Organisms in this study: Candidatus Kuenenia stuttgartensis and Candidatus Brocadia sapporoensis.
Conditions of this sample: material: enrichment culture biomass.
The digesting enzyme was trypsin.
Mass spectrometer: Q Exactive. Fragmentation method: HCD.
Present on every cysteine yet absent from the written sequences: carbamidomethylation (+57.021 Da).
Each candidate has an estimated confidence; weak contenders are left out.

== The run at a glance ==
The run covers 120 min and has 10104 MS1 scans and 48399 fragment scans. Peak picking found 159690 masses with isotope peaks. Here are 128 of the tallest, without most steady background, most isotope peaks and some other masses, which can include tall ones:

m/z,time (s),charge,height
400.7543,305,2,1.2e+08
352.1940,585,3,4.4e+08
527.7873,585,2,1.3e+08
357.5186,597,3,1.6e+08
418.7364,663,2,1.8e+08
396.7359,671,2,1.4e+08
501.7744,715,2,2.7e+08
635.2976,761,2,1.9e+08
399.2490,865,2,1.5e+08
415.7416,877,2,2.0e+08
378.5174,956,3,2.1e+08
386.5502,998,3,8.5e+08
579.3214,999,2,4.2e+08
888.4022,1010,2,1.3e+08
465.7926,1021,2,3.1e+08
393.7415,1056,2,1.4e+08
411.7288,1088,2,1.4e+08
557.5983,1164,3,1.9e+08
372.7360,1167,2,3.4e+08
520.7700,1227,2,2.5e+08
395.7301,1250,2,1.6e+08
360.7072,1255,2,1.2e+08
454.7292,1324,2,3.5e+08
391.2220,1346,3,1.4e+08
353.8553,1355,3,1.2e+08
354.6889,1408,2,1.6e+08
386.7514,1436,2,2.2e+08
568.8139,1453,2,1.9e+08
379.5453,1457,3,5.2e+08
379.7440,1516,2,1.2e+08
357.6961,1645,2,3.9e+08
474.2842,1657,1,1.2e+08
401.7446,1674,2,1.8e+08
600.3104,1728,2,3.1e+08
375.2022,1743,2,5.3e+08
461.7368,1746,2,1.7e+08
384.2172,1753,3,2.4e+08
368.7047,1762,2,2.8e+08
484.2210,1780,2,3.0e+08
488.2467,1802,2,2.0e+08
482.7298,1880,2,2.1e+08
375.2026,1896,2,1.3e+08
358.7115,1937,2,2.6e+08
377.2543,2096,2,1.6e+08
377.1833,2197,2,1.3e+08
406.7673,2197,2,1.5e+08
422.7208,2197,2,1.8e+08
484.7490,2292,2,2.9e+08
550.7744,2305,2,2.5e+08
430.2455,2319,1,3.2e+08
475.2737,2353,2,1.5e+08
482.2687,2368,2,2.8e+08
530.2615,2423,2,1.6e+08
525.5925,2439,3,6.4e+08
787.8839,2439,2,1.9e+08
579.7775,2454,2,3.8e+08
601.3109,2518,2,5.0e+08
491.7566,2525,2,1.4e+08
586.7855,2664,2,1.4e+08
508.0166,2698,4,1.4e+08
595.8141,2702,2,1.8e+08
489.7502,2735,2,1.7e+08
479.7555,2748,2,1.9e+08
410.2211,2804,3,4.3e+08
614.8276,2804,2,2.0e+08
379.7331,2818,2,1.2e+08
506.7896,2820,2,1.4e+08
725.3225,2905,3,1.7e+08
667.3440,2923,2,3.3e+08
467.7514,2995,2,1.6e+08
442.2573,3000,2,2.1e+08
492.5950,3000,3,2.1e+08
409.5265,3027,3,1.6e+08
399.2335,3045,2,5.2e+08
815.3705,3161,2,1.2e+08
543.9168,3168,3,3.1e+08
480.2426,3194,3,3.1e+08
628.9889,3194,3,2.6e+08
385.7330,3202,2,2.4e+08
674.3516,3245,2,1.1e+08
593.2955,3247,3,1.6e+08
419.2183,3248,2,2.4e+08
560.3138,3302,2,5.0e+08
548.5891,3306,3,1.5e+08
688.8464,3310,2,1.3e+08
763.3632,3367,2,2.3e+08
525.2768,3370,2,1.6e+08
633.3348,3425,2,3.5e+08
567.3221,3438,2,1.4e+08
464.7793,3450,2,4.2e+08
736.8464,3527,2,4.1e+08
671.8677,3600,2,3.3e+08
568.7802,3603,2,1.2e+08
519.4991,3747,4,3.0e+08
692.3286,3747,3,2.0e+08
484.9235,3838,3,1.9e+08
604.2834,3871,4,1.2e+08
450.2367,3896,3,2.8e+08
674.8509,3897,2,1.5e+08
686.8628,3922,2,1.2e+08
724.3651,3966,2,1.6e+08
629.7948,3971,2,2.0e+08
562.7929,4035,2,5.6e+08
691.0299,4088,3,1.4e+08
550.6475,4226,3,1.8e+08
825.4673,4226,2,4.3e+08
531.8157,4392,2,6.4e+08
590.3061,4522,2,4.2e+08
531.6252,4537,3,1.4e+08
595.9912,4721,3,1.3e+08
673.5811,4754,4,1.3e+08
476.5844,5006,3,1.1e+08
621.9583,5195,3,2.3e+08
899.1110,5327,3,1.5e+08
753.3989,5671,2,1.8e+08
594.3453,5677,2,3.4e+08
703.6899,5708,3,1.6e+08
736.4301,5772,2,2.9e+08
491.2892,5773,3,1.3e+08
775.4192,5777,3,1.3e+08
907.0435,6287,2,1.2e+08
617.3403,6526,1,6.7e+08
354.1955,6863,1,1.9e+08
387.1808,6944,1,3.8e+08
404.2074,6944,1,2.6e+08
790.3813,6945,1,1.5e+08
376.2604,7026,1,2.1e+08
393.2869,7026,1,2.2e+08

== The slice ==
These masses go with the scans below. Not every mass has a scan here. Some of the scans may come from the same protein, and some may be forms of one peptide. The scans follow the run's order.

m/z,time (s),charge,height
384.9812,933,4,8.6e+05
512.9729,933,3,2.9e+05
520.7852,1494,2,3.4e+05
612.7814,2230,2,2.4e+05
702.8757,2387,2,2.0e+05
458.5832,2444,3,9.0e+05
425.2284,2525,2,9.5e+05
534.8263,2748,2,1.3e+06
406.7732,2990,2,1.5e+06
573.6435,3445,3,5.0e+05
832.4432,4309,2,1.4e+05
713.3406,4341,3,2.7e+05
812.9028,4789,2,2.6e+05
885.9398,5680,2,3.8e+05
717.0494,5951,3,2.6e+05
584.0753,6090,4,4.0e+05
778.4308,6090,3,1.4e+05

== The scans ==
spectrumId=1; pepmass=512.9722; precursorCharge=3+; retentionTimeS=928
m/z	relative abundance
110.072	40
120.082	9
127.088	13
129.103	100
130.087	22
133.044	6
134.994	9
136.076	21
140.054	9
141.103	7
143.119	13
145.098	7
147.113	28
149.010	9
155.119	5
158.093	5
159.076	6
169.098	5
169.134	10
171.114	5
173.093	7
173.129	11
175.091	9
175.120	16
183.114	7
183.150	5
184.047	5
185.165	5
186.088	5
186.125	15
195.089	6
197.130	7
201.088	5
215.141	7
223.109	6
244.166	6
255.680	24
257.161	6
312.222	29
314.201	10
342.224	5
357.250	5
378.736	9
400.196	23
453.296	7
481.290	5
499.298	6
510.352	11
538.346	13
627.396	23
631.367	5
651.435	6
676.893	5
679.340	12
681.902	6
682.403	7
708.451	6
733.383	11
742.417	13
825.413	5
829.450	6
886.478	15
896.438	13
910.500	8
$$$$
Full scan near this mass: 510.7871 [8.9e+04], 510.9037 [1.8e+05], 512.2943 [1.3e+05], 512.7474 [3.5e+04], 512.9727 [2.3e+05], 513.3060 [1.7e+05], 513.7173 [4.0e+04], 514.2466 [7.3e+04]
Peak labels: 129.103 = y1-H2O, 130.087 = y1-NH3, 147.113 = y1, 169.098 = b2-NH3, 186.125 = b2, 314.201 = y5++, 342.224 = b3, 357.250 = y3, 481.290 = internal-NRPL, 510.352 = a5, 538.346 = b5, 627.396 = y5, 651.435 = b6, 708.451 = b7, 742.417 = y6, 829.450 = y7, 886.478 = y8, 910.500 = b9
First choice: GKRPVLGSS(+27.99)NRPLK, 85%
Source protein: DNA-directed RNA polymerase subunit beta' (rpoC, A0A1V6M1Q5, Candidatus Brocadia)

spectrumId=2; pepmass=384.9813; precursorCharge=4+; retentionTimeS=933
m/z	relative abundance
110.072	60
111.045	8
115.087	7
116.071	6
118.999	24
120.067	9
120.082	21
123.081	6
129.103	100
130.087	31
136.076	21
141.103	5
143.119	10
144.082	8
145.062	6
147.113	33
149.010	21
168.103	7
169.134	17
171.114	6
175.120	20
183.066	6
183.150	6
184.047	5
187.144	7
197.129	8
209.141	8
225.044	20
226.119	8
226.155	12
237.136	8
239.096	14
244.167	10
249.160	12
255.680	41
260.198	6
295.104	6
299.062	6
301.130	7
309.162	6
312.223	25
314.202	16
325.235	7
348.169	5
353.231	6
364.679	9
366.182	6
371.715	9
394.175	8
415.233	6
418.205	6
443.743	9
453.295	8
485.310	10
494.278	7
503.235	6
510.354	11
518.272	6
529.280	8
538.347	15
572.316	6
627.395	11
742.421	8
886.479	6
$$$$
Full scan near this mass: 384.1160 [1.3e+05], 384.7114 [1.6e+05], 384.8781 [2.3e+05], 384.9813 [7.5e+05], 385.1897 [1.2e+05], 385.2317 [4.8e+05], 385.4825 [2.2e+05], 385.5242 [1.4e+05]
The same neutral mass as scan 1, in a different charge state and at about the same time. The peaks in common include scan 1's b5, y1, y5, y5++, y6 and y8.
Peak labels: 129.103 = y1-H2O, 130.087 = y1-NH3, 147.113 = y1, 260.198 = y2, 314.202 = y5++, 371.715 = y6++, 415.233 = y7++, 443.743 = y8++, 510.354 = a5, 538.347 = b5, 627.395 = y5, 742.421 = y6, 886.479 = y8
First choice: GKRPVLGSS(+27.99)NRPLK, 90%
Source protein: DNA-directed RNA polymerase subunit beta' (rpoC, A0A1V6M1Q5, Candidatus Brocadia)

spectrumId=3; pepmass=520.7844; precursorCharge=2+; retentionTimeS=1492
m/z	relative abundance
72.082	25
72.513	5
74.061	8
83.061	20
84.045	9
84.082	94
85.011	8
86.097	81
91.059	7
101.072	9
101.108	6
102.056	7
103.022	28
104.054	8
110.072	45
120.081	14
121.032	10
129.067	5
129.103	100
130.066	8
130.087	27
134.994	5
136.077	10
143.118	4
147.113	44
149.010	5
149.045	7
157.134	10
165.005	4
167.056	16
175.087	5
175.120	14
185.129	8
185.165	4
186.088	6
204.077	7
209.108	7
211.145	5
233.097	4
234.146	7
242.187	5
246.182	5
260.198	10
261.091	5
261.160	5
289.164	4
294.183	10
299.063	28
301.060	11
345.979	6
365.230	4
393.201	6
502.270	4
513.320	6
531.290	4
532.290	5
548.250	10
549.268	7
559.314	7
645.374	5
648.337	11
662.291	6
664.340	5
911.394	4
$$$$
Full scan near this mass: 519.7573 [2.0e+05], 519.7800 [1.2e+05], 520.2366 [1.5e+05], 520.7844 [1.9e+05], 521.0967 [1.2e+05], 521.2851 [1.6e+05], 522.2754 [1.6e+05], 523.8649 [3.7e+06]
Peak labels: 72.082 = imm V, 84.082 = imm K-NH3, 86.097 = imm L/I, 101.108 = imm K, 104.054 = imm M, 110.072 = imm H, 129.103 = y1-H2O, 130.087 = y1-NH3, 147.113 = y1, 157.134 = a2, 185.129 = b2, 246.182 = y2, 393.201 = y7++, 549.268 = y5, 648.337 = y6, 664.340 = b7
First choice: IAAHVGDMVK, 99%
Source protein: Phosphomethylpyrimidine synthase (thiC, Q1Q4M3, Kuenenia stuttgartiensis)

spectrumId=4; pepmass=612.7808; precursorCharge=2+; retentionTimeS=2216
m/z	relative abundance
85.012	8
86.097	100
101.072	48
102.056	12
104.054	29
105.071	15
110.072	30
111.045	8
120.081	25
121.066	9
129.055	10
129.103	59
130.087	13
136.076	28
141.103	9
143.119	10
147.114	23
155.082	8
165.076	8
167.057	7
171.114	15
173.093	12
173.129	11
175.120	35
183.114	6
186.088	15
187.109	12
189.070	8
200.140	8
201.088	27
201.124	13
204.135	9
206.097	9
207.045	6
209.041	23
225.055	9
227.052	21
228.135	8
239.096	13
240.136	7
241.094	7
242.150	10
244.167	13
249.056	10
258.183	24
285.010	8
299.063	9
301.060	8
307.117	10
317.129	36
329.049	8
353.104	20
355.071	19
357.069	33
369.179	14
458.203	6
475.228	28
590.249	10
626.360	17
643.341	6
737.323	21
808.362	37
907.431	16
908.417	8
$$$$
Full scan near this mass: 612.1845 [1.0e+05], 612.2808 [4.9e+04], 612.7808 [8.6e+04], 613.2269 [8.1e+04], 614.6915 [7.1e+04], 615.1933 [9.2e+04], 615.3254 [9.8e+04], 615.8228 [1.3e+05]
Peak labels: 101.072 = imm Q, 104.054 = imm M, 120.081 = imm F, 175.120 = y1, 189.070 = b2, 317.129 = b3, 458.203 = y4-NH3, 475.228 = y4, 590.249 = y5, 737.323 = y6, 808.362 = y7, 907.431 = y8
First choice: MGQVAFDQGDR with an M+1 precursor, 99%
Source protein: ATP-dependent zinc metalloprotease FtsH (ftsH, Q1PZ31, Kuenenia stuttgartiensis)

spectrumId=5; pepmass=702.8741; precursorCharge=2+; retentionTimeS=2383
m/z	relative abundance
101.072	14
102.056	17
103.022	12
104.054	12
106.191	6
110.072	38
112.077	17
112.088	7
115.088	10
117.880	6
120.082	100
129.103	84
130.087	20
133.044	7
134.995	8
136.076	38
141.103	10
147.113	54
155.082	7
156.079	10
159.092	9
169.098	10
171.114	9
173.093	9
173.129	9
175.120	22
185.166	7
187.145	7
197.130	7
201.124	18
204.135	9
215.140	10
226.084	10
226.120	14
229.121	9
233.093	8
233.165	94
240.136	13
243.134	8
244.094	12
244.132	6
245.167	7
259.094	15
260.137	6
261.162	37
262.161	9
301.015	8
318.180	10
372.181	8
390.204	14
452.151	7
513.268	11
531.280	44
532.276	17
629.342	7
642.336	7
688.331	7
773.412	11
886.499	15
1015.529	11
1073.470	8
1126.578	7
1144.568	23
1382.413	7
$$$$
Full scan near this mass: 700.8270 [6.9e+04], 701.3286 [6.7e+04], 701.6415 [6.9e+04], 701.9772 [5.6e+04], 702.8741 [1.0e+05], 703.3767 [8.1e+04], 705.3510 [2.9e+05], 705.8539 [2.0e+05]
Peak labels: 102.056 = imm E, 120.082 = imm F, 129.103 = y1-H2O, 130.087 = y1-NH3, 147.113 = y1, 215.140 = internal-LE-CO, 233.165 = a2, 243.134 = internal-LE, 259.094 = internal-EE, 261.162 = b2, 372.181 = internal-LEE, 390.204 = b3, 513.268 = y5-H2O, 531.280 = y5, 629.342 = y11++, 642.336 = y6-NH3, 773.412 = y7, 886.499 = y8, 1015.529 = y9, 1126.578 = y10-H2O, 1144.568 = y10
First choice: FLEELNKPTGEK, 99%
Source protein: ATP-dependent zinc metalloprotease FtsH (ftsH, Q1PZ31, Kuenenia stuttgartiensis)

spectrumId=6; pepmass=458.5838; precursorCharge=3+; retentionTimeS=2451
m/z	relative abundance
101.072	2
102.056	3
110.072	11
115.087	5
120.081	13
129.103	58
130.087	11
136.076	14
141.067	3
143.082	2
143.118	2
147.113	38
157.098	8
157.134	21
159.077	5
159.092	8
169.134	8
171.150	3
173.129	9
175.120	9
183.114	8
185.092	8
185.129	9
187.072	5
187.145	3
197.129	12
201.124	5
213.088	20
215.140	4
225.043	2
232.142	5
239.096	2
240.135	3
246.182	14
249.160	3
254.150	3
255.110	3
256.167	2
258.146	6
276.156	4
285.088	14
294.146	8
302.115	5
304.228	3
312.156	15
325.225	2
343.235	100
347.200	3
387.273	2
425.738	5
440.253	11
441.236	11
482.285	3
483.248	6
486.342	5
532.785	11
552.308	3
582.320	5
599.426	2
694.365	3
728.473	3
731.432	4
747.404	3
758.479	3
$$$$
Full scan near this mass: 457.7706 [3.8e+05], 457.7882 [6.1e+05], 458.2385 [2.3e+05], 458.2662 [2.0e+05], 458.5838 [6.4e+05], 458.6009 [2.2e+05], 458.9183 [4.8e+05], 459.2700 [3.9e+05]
Peak labels: 101.072 = imm Q, 110.072 = imm H, 175.120 = y1, 183.114 = a2, 232.142 = y2, 425.738 = y7++, 482.285 = y4, 483.248 = y8++, 532.785 = y9++, 582.320 = y10++, 694.365 = y6
First choice: (-17.03)-QVVVDRPDLHGR, 90%
Source protein: ATP-dependent zinc metalloprotease FtsH (ftsH, Q1PZ31, Kuenenia stuttgartiensis)

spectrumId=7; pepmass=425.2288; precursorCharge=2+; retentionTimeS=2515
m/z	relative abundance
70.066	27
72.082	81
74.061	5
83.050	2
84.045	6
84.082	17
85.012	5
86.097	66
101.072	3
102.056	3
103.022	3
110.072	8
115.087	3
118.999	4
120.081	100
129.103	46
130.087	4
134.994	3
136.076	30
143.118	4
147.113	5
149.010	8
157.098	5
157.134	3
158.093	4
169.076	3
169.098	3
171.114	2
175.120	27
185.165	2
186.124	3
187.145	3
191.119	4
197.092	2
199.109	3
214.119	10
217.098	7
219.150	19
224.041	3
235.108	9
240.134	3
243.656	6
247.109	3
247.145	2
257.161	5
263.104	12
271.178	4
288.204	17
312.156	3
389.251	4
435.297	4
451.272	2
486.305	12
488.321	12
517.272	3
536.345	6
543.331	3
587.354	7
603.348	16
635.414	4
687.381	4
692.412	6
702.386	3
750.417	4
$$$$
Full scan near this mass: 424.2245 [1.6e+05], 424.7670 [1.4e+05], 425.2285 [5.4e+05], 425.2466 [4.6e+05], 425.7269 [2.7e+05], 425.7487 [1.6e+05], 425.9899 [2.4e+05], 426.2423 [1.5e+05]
Peak labels: 86.097 = imm L/I, 120.081 = imm F, 158.093 = y1-NH3, 175.120 = y1, 235.108 = a2, 263.104 = b2, 271.178 = y2-NH3, 288.204 = y2, 587.354 = y5, 702.386 = y6
First choice: FDLADLR, 30%
Source protein: ATP-dependent helicase (kustc0342, Q1PV24, Kuenenia stuttgartiensis), if the peptide is right

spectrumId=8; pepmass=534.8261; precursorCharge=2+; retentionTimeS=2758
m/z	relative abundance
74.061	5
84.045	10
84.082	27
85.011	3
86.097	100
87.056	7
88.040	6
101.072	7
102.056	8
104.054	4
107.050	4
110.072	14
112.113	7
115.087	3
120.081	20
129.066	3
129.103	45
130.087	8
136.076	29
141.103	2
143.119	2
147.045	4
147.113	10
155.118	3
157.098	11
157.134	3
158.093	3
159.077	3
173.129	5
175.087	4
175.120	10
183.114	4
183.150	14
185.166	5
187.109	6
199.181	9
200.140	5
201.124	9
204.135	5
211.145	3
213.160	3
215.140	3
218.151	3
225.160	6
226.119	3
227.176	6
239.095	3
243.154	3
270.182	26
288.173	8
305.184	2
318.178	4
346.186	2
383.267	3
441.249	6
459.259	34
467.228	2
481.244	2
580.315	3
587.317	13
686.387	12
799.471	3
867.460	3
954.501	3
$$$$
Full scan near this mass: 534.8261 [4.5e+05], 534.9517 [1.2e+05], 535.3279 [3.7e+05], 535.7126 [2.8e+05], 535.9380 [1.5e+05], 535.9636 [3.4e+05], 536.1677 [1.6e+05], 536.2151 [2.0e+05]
Peak labels: 74.061 = imm T, 84.082 = imm K-NH3, 86.097 = imm L/I, 101.072 = internal-GA-CO, 129.066 = internal-GA, 129.103 = a2, 130.087 = y1-NH3, 147.113 = y1, 157.098 = b2, 159.077 = internal-GT, 185.166 = internal-VL-CO, 187.109 = y2-NH3, 199.181 = internal-LL-CO, 204.135 = y2, 213.160 = internal-VL, 226.119 = internal-GAP, 227.176 = internal-LL, 270.182 = b3, 305.184 = y3, 383.267 = b4, 441.249 = y5-H2O, 459.259 = y5, 587.317 = y7, 686.387 = y8, 799.471 = y9
First choice: GVLLVGAPGTGK, 99%
Source protein: ATP-dependent zinc metalloprotease FtsH (ftsH, Q1PZ31, Kuenenia stuttgartiensis)

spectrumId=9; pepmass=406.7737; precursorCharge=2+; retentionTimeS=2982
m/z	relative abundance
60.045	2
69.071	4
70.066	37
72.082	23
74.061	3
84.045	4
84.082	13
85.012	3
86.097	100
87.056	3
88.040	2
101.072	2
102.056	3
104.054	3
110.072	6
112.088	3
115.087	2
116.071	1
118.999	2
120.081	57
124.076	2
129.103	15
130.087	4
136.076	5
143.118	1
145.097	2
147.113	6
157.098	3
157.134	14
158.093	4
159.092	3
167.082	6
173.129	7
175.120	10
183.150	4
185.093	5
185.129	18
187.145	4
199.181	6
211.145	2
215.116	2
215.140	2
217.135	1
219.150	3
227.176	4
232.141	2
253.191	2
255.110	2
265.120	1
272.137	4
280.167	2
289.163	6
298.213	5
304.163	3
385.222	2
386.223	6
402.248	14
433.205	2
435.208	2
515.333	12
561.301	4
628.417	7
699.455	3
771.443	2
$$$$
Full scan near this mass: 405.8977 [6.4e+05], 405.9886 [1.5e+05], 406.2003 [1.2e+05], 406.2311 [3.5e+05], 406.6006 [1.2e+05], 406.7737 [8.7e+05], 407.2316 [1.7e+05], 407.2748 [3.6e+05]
Peak labels: 86.097 = imm L/I, 112.088 = imm R-NH3, 157.134 = a2, 158.093 = y1-NH3, 175.120 = y1, 185.129 = b2, 199.181 = internal-IL-CO, 215.116 = y2-NH3, 227.176 = internal-IL, 232.141 = y2, 272.137 = y3-NH3, 289.163 = y3, 298.213 = b3, 385.222 = y4-NH3, 402.248 = y4, 515.333 = y5, 628.417 = y6, 699.455 = y7
First choice: IAILLGGR, 99%
Source protein: ATP-dependent zinc metalloprotease FtsH (ftsH, Q1PZ31, Kuenenia stuttgartiensis)

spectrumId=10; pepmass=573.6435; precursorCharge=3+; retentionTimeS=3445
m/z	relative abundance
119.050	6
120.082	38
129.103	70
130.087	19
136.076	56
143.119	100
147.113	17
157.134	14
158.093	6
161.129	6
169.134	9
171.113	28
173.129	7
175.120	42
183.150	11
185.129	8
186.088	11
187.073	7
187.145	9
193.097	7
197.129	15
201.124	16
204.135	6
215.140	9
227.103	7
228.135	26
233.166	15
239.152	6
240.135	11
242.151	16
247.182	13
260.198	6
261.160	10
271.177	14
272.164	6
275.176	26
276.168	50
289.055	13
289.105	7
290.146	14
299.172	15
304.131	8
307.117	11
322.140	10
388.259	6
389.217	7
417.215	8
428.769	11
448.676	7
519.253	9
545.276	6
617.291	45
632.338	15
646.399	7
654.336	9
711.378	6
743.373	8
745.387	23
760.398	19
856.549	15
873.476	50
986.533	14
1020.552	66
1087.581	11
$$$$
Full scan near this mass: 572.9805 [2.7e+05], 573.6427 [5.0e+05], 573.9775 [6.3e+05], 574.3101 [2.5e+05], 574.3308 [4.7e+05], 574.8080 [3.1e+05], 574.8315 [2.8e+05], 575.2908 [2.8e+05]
Peak labels: 136.076 = imm Y, 143.119 = a2, 158.093 = y1-NH3, 171.113 = b2, 175.120 = y1, 228.135 = b3, 242.151 = internal-IGA, 271.177 = a4, 290.146 = y2, 299.172 = b4, 304.131 = internal-GYT-H2O, 322.140 = internal-GYT, 617.291 = y5, 632.338 = b7, 654.336 = y11++, 745.387 = y6, 986.533 = y8, 1087.581 = y9
First choice: GIGALGYTLQKPTEDR, 99%
Source protein: ATP-dependent zinc metalloprotease FtsH (ftsH, Q1PZ31, Kuenenia stuttgartiensis)

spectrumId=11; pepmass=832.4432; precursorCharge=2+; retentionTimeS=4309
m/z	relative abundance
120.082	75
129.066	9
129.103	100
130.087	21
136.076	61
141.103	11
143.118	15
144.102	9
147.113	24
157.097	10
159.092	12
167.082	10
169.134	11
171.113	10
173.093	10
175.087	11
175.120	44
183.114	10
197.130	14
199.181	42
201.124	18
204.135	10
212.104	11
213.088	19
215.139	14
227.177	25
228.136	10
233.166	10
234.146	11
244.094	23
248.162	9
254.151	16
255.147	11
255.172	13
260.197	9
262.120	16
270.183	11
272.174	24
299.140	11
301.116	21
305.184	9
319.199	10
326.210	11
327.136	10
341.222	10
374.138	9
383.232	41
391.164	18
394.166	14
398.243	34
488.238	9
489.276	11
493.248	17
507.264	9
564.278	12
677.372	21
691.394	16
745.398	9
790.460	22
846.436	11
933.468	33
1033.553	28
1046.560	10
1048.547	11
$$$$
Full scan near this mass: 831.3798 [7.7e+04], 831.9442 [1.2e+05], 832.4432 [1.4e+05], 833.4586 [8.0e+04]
Peak labels: 120.082 = imm F, 129.103 = y1-H2O, 130.087 = y1-NH3, 147.113 = y1, 199.181 = a2, 227.177 = b2, 260.197 = y2, 391.164 = internal-FNE, 489.276 = y4, 846.436 = y8, 933.468 = y9, 1046.560 = b10
First choice: IIFNEISTGAQNDLK with an M+1 precursor, 98%
Source protein: ATP-dependent zinc metalloprotease FtsH (ftsH, Q1PZ31, Kuenenia stuttgartiensis)

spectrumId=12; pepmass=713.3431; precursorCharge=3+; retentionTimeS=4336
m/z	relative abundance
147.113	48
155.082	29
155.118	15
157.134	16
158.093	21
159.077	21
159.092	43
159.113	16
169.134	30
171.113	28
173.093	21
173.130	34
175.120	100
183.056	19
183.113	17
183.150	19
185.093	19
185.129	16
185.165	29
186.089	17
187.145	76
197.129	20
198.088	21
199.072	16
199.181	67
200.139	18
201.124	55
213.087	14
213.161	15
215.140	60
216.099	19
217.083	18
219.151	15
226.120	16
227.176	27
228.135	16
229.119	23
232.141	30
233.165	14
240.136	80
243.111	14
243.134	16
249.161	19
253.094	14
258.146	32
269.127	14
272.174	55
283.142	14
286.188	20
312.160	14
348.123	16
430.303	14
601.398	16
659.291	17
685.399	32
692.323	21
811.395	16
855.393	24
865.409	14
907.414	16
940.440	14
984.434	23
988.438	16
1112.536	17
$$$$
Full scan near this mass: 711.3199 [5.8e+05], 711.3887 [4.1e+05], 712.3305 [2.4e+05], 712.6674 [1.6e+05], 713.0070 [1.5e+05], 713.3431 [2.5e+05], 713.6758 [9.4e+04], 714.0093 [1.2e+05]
Peak labels: 158.093 = y1-NH3, 175.120 = y1, 198.088 = b2-H2O, 199.072 = b2-NH3, 216.099 = b2, 312.160 = b3-NH3, 692.323 = y6, 855.393 = y7, 984.434 = y8, 1112.536 = y9
First choice: QSLYGLSFEKEYSEETAR with an M+1 precursor, 80%
Source protein: ATP-dependent zinc metalloprotease FtsH (ftsH, Q1PZ31, Kuenenia stuttgartiensis), if the peptide is right

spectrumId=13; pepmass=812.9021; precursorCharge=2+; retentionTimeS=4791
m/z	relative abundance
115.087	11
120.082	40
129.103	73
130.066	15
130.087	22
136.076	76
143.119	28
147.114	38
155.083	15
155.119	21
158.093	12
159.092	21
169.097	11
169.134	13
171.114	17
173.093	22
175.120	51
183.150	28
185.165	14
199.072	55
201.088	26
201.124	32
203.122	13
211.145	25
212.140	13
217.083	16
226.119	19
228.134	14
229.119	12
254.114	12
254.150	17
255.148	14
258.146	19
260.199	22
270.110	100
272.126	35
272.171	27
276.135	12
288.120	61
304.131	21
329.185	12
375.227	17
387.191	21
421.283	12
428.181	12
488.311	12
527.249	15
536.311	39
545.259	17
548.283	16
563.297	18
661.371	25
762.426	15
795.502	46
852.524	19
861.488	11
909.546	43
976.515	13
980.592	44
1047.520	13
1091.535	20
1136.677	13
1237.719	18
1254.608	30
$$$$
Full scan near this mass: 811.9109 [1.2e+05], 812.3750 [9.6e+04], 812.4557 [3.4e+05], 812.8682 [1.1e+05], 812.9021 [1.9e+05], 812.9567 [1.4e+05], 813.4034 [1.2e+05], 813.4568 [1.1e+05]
Peak labels: 120.082 = imm F, 136.076 = imm Y, 158.093 = y1-NH3, 173.093 = a2, 175.120 = y1, 201.088 = b2, 254.114 = b3-H2O, 272.126 = b3, 661.371 = y5, 762.426 = y6, 861.488 = y7, 976.515 = y8, 1091.535 = y9, 1254.608 = y10
First choice: EAAVYDDVTPEFIR, 99%
Source protein: Phosphomethylpyrimidine synthase (thiC, Q1Q4M3, Kuenenia stuttgartiensis)
Likely interfering peptide: DTAVTGVAGGPPLIDIK (2+), giving 147.114 = y1, 217.083 = b2, 260.199 = y2, 288.120 = b3, 375.227 = y3, 387.191 = b4, 488.311 = y4, 545.259 = b6, 795.502 = y7, 852.524 = y8, 909.546 = y9, 1136.677 = y12, 1237.719 = y13

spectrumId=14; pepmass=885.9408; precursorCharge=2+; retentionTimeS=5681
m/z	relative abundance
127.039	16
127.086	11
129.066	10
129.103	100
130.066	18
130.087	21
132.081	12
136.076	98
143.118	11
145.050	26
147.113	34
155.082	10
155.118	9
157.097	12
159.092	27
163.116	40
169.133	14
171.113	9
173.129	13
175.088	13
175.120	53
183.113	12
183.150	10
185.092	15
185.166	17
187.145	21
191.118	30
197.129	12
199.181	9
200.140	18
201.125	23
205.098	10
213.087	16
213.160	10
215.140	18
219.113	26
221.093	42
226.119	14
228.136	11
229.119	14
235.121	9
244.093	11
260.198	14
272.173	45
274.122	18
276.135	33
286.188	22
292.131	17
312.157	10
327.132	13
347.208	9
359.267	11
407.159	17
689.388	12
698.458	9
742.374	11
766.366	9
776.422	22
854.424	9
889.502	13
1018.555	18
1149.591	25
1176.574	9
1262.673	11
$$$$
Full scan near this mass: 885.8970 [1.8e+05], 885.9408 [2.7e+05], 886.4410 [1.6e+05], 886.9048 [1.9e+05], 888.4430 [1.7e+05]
Peak labels: 129.103 = y1-H2O, 130.087 = y1-NH3, 136.076 = imm Y, 147.113 = y1, 221.093 = b2, 244.093 = internal-GAD, 274.122 = b3-H2O, 292.131 = b3, 359.267 = y3, 407.159 = b4, 689.388 = y7, 776.422 = y8, 889.502 = y9, 1018.555 = y10, 1149.591 = y11, 1262.673 = y12
First choice: YGADTLMELSTGGDLVK with an M+1 precursor, 99%
Source protein: Phosphomethylpyrimidine synthase (thiC, Q1Q4M3, Kuenenia stuttgartiensis)

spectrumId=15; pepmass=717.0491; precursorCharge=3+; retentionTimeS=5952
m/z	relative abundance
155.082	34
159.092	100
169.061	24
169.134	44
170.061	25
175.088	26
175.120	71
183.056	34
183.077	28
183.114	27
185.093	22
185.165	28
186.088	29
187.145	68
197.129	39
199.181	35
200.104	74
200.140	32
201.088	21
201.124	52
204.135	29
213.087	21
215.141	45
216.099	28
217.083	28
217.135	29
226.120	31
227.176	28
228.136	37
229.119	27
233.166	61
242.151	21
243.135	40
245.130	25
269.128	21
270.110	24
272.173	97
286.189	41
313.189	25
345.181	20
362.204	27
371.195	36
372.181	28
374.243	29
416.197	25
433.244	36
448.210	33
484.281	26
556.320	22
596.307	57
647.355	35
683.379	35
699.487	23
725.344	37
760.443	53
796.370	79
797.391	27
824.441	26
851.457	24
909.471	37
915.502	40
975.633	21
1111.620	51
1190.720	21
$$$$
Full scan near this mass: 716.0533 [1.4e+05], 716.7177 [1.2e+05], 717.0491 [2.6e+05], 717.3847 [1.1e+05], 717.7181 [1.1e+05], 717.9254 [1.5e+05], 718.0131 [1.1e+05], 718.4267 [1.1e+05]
Peak labels: 183.077 = b2-NH3, 200.104 = b2, 313.189 = b3, 345.181 = y3-NH3, 362.204 = y3, 433.244 = y4, 596.307 = y5, 683.379 = b6, 725.344 = y6, 909.471 = y8
First choice: AQIQELIINSEIAEYAQSK with an M+1 precursor, 98%
Source protein: Phosphomethylpyrimidine synthase (thiC, Q1Q4M3, Kuenenia stuttgartiensis)

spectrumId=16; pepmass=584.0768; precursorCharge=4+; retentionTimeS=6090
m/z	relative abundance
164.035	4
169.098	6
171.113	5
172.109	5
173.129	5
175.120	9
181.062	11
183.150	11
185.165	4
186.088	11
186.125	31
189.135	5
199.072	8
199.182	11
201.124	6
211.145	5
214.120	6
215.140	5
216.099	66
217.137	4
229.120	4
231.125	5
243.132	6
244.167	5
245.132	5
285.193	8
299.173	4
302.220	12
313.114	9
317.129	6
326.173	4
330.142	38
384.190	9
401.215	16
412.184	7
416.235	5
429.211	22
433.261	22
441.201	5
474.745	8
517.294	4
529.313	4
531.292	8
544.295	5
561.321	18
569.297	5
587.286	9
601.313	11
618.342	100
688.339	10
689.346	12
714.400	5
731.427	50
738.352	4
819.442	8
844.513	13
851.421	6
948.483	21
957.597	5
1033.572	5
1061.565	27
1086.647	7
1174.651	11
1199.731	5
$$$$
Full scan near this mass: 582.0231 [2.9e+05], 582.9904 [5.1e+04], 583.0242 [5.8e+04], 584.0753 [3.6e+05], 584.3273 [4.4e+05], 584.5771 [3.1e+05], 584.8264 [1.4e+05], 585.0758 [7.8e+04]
Peak labels: 175.120 = y1, 183.150 = internal-PI-CO, 186.125 = internal-NV-CO, 199.072 = b2-NH3, 201.124 = internal-ID-CO, 211.145 = internal-PI, 214.120 = internal-NV, 216.099 = b2, 217.137 = internal-ML-CO, 229.120 = internal-ID, 245.132 = internal-ML, 313.114 = b3-NH3, 326.173 = internal-PID, 330.142 = b3, 401.215 = a4, 412.184 = b4-NH3, 429.211 = b4, 441.201 = internal-PIDD, 569.297 = internal-PIDDK, 601.313 = y5-NH3, 618.342 = y5, 714.400 = y6-NH3, 731.427 = y6, 844.513 = y7, 957.597 = y8, 1086.647 = y9, 1199.731 = y10
First choice: SQNVPIDDKHIEIIIAQMLR, 99%
Source protein: DNA-directed RNA polymerase subunit beta' (rpoC, A0A1V6M1Q5, Candidatus Brocadia)

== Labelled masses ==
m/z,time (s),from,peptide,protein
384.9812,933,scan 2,GKRPVLGSS(+27.99)NRPLK,rpoC
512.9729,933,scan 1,GKRPVLGSS(+27.99)NRPLK,rpoC
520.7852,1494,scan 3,IAAHVGDMVK,thiC
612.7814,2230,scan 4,MGQVAFDQGDR with an M+1 precursor,ftsH
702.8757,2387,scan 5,FLEELNKPTGEK,ftsH
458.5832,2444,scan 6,(-17.03)-QVVVDRPDLHGR,ftsH
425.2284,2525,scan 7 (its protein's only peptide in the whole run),FDLADLR (only a guess),"ATP-dependent helicase (Q1PV24), if the peptide is right (rests on one peptide)"
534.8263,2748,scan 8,GVLLVGAPGTGK,ftsH
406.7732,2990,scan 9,IAILLGGR,ftsH
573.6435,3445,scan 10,GIGALGYTLQKPTEDR,ftsH
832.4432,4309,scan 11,IIFNEISTGAQNDLK with an M+1 precursor,ftsH
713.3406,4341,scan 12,QSLYGLSFEKEYSEETAR with an M+1 precursor (uncertain),"ftsH, if the peptide is right"
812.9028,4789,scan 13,EAAVYDDVTPEFIR,thiC
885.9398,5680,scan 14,YGADTLMELSTGGDLVK with an M+1 precursor,thiC
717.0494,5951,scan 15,AQIQELIINSEIAEYAQSK with an M+1 precursor,thiC
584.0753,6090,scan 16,SQNVPIDDKHIEIIIAQMLR,rpoC
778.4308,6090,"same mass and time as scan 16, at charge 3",SQNVPIDDKHIEIIIAQMLR,rpoC

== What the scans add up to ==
- Scans 1, 2 and 16: 2 peptides of DNA-directed RNA polymerase subunit beta' (rpoC, A0A1V6M1Q5, Candidatus Brocadia). These scans cover residues 308-321 and 1218-1237 of its 1369 residues.
- Scans 3, 13, 14 and 15: 4 peptides of Phosphomethylpyrimidine synthase (thiC, Q1Q4M3, Kuenenia stuttgartiensis). These scans cover residues 19-32, 89-105, 241-259 and 352-361 of its 443 residues.
- Scans 4, 5, 6, 8, 9, 10 and 11: 7 peptides of ATP-dependent zinc metalloprotease FtsH (ftsH, Q1PZ31, Kuenenia stuttgartiensis). These scans cover residues 201-212, 330-341, 454-469, 481-488, 493-507, 526-536 and 603-614 of its 620 residues. Scan 12 may belong here too.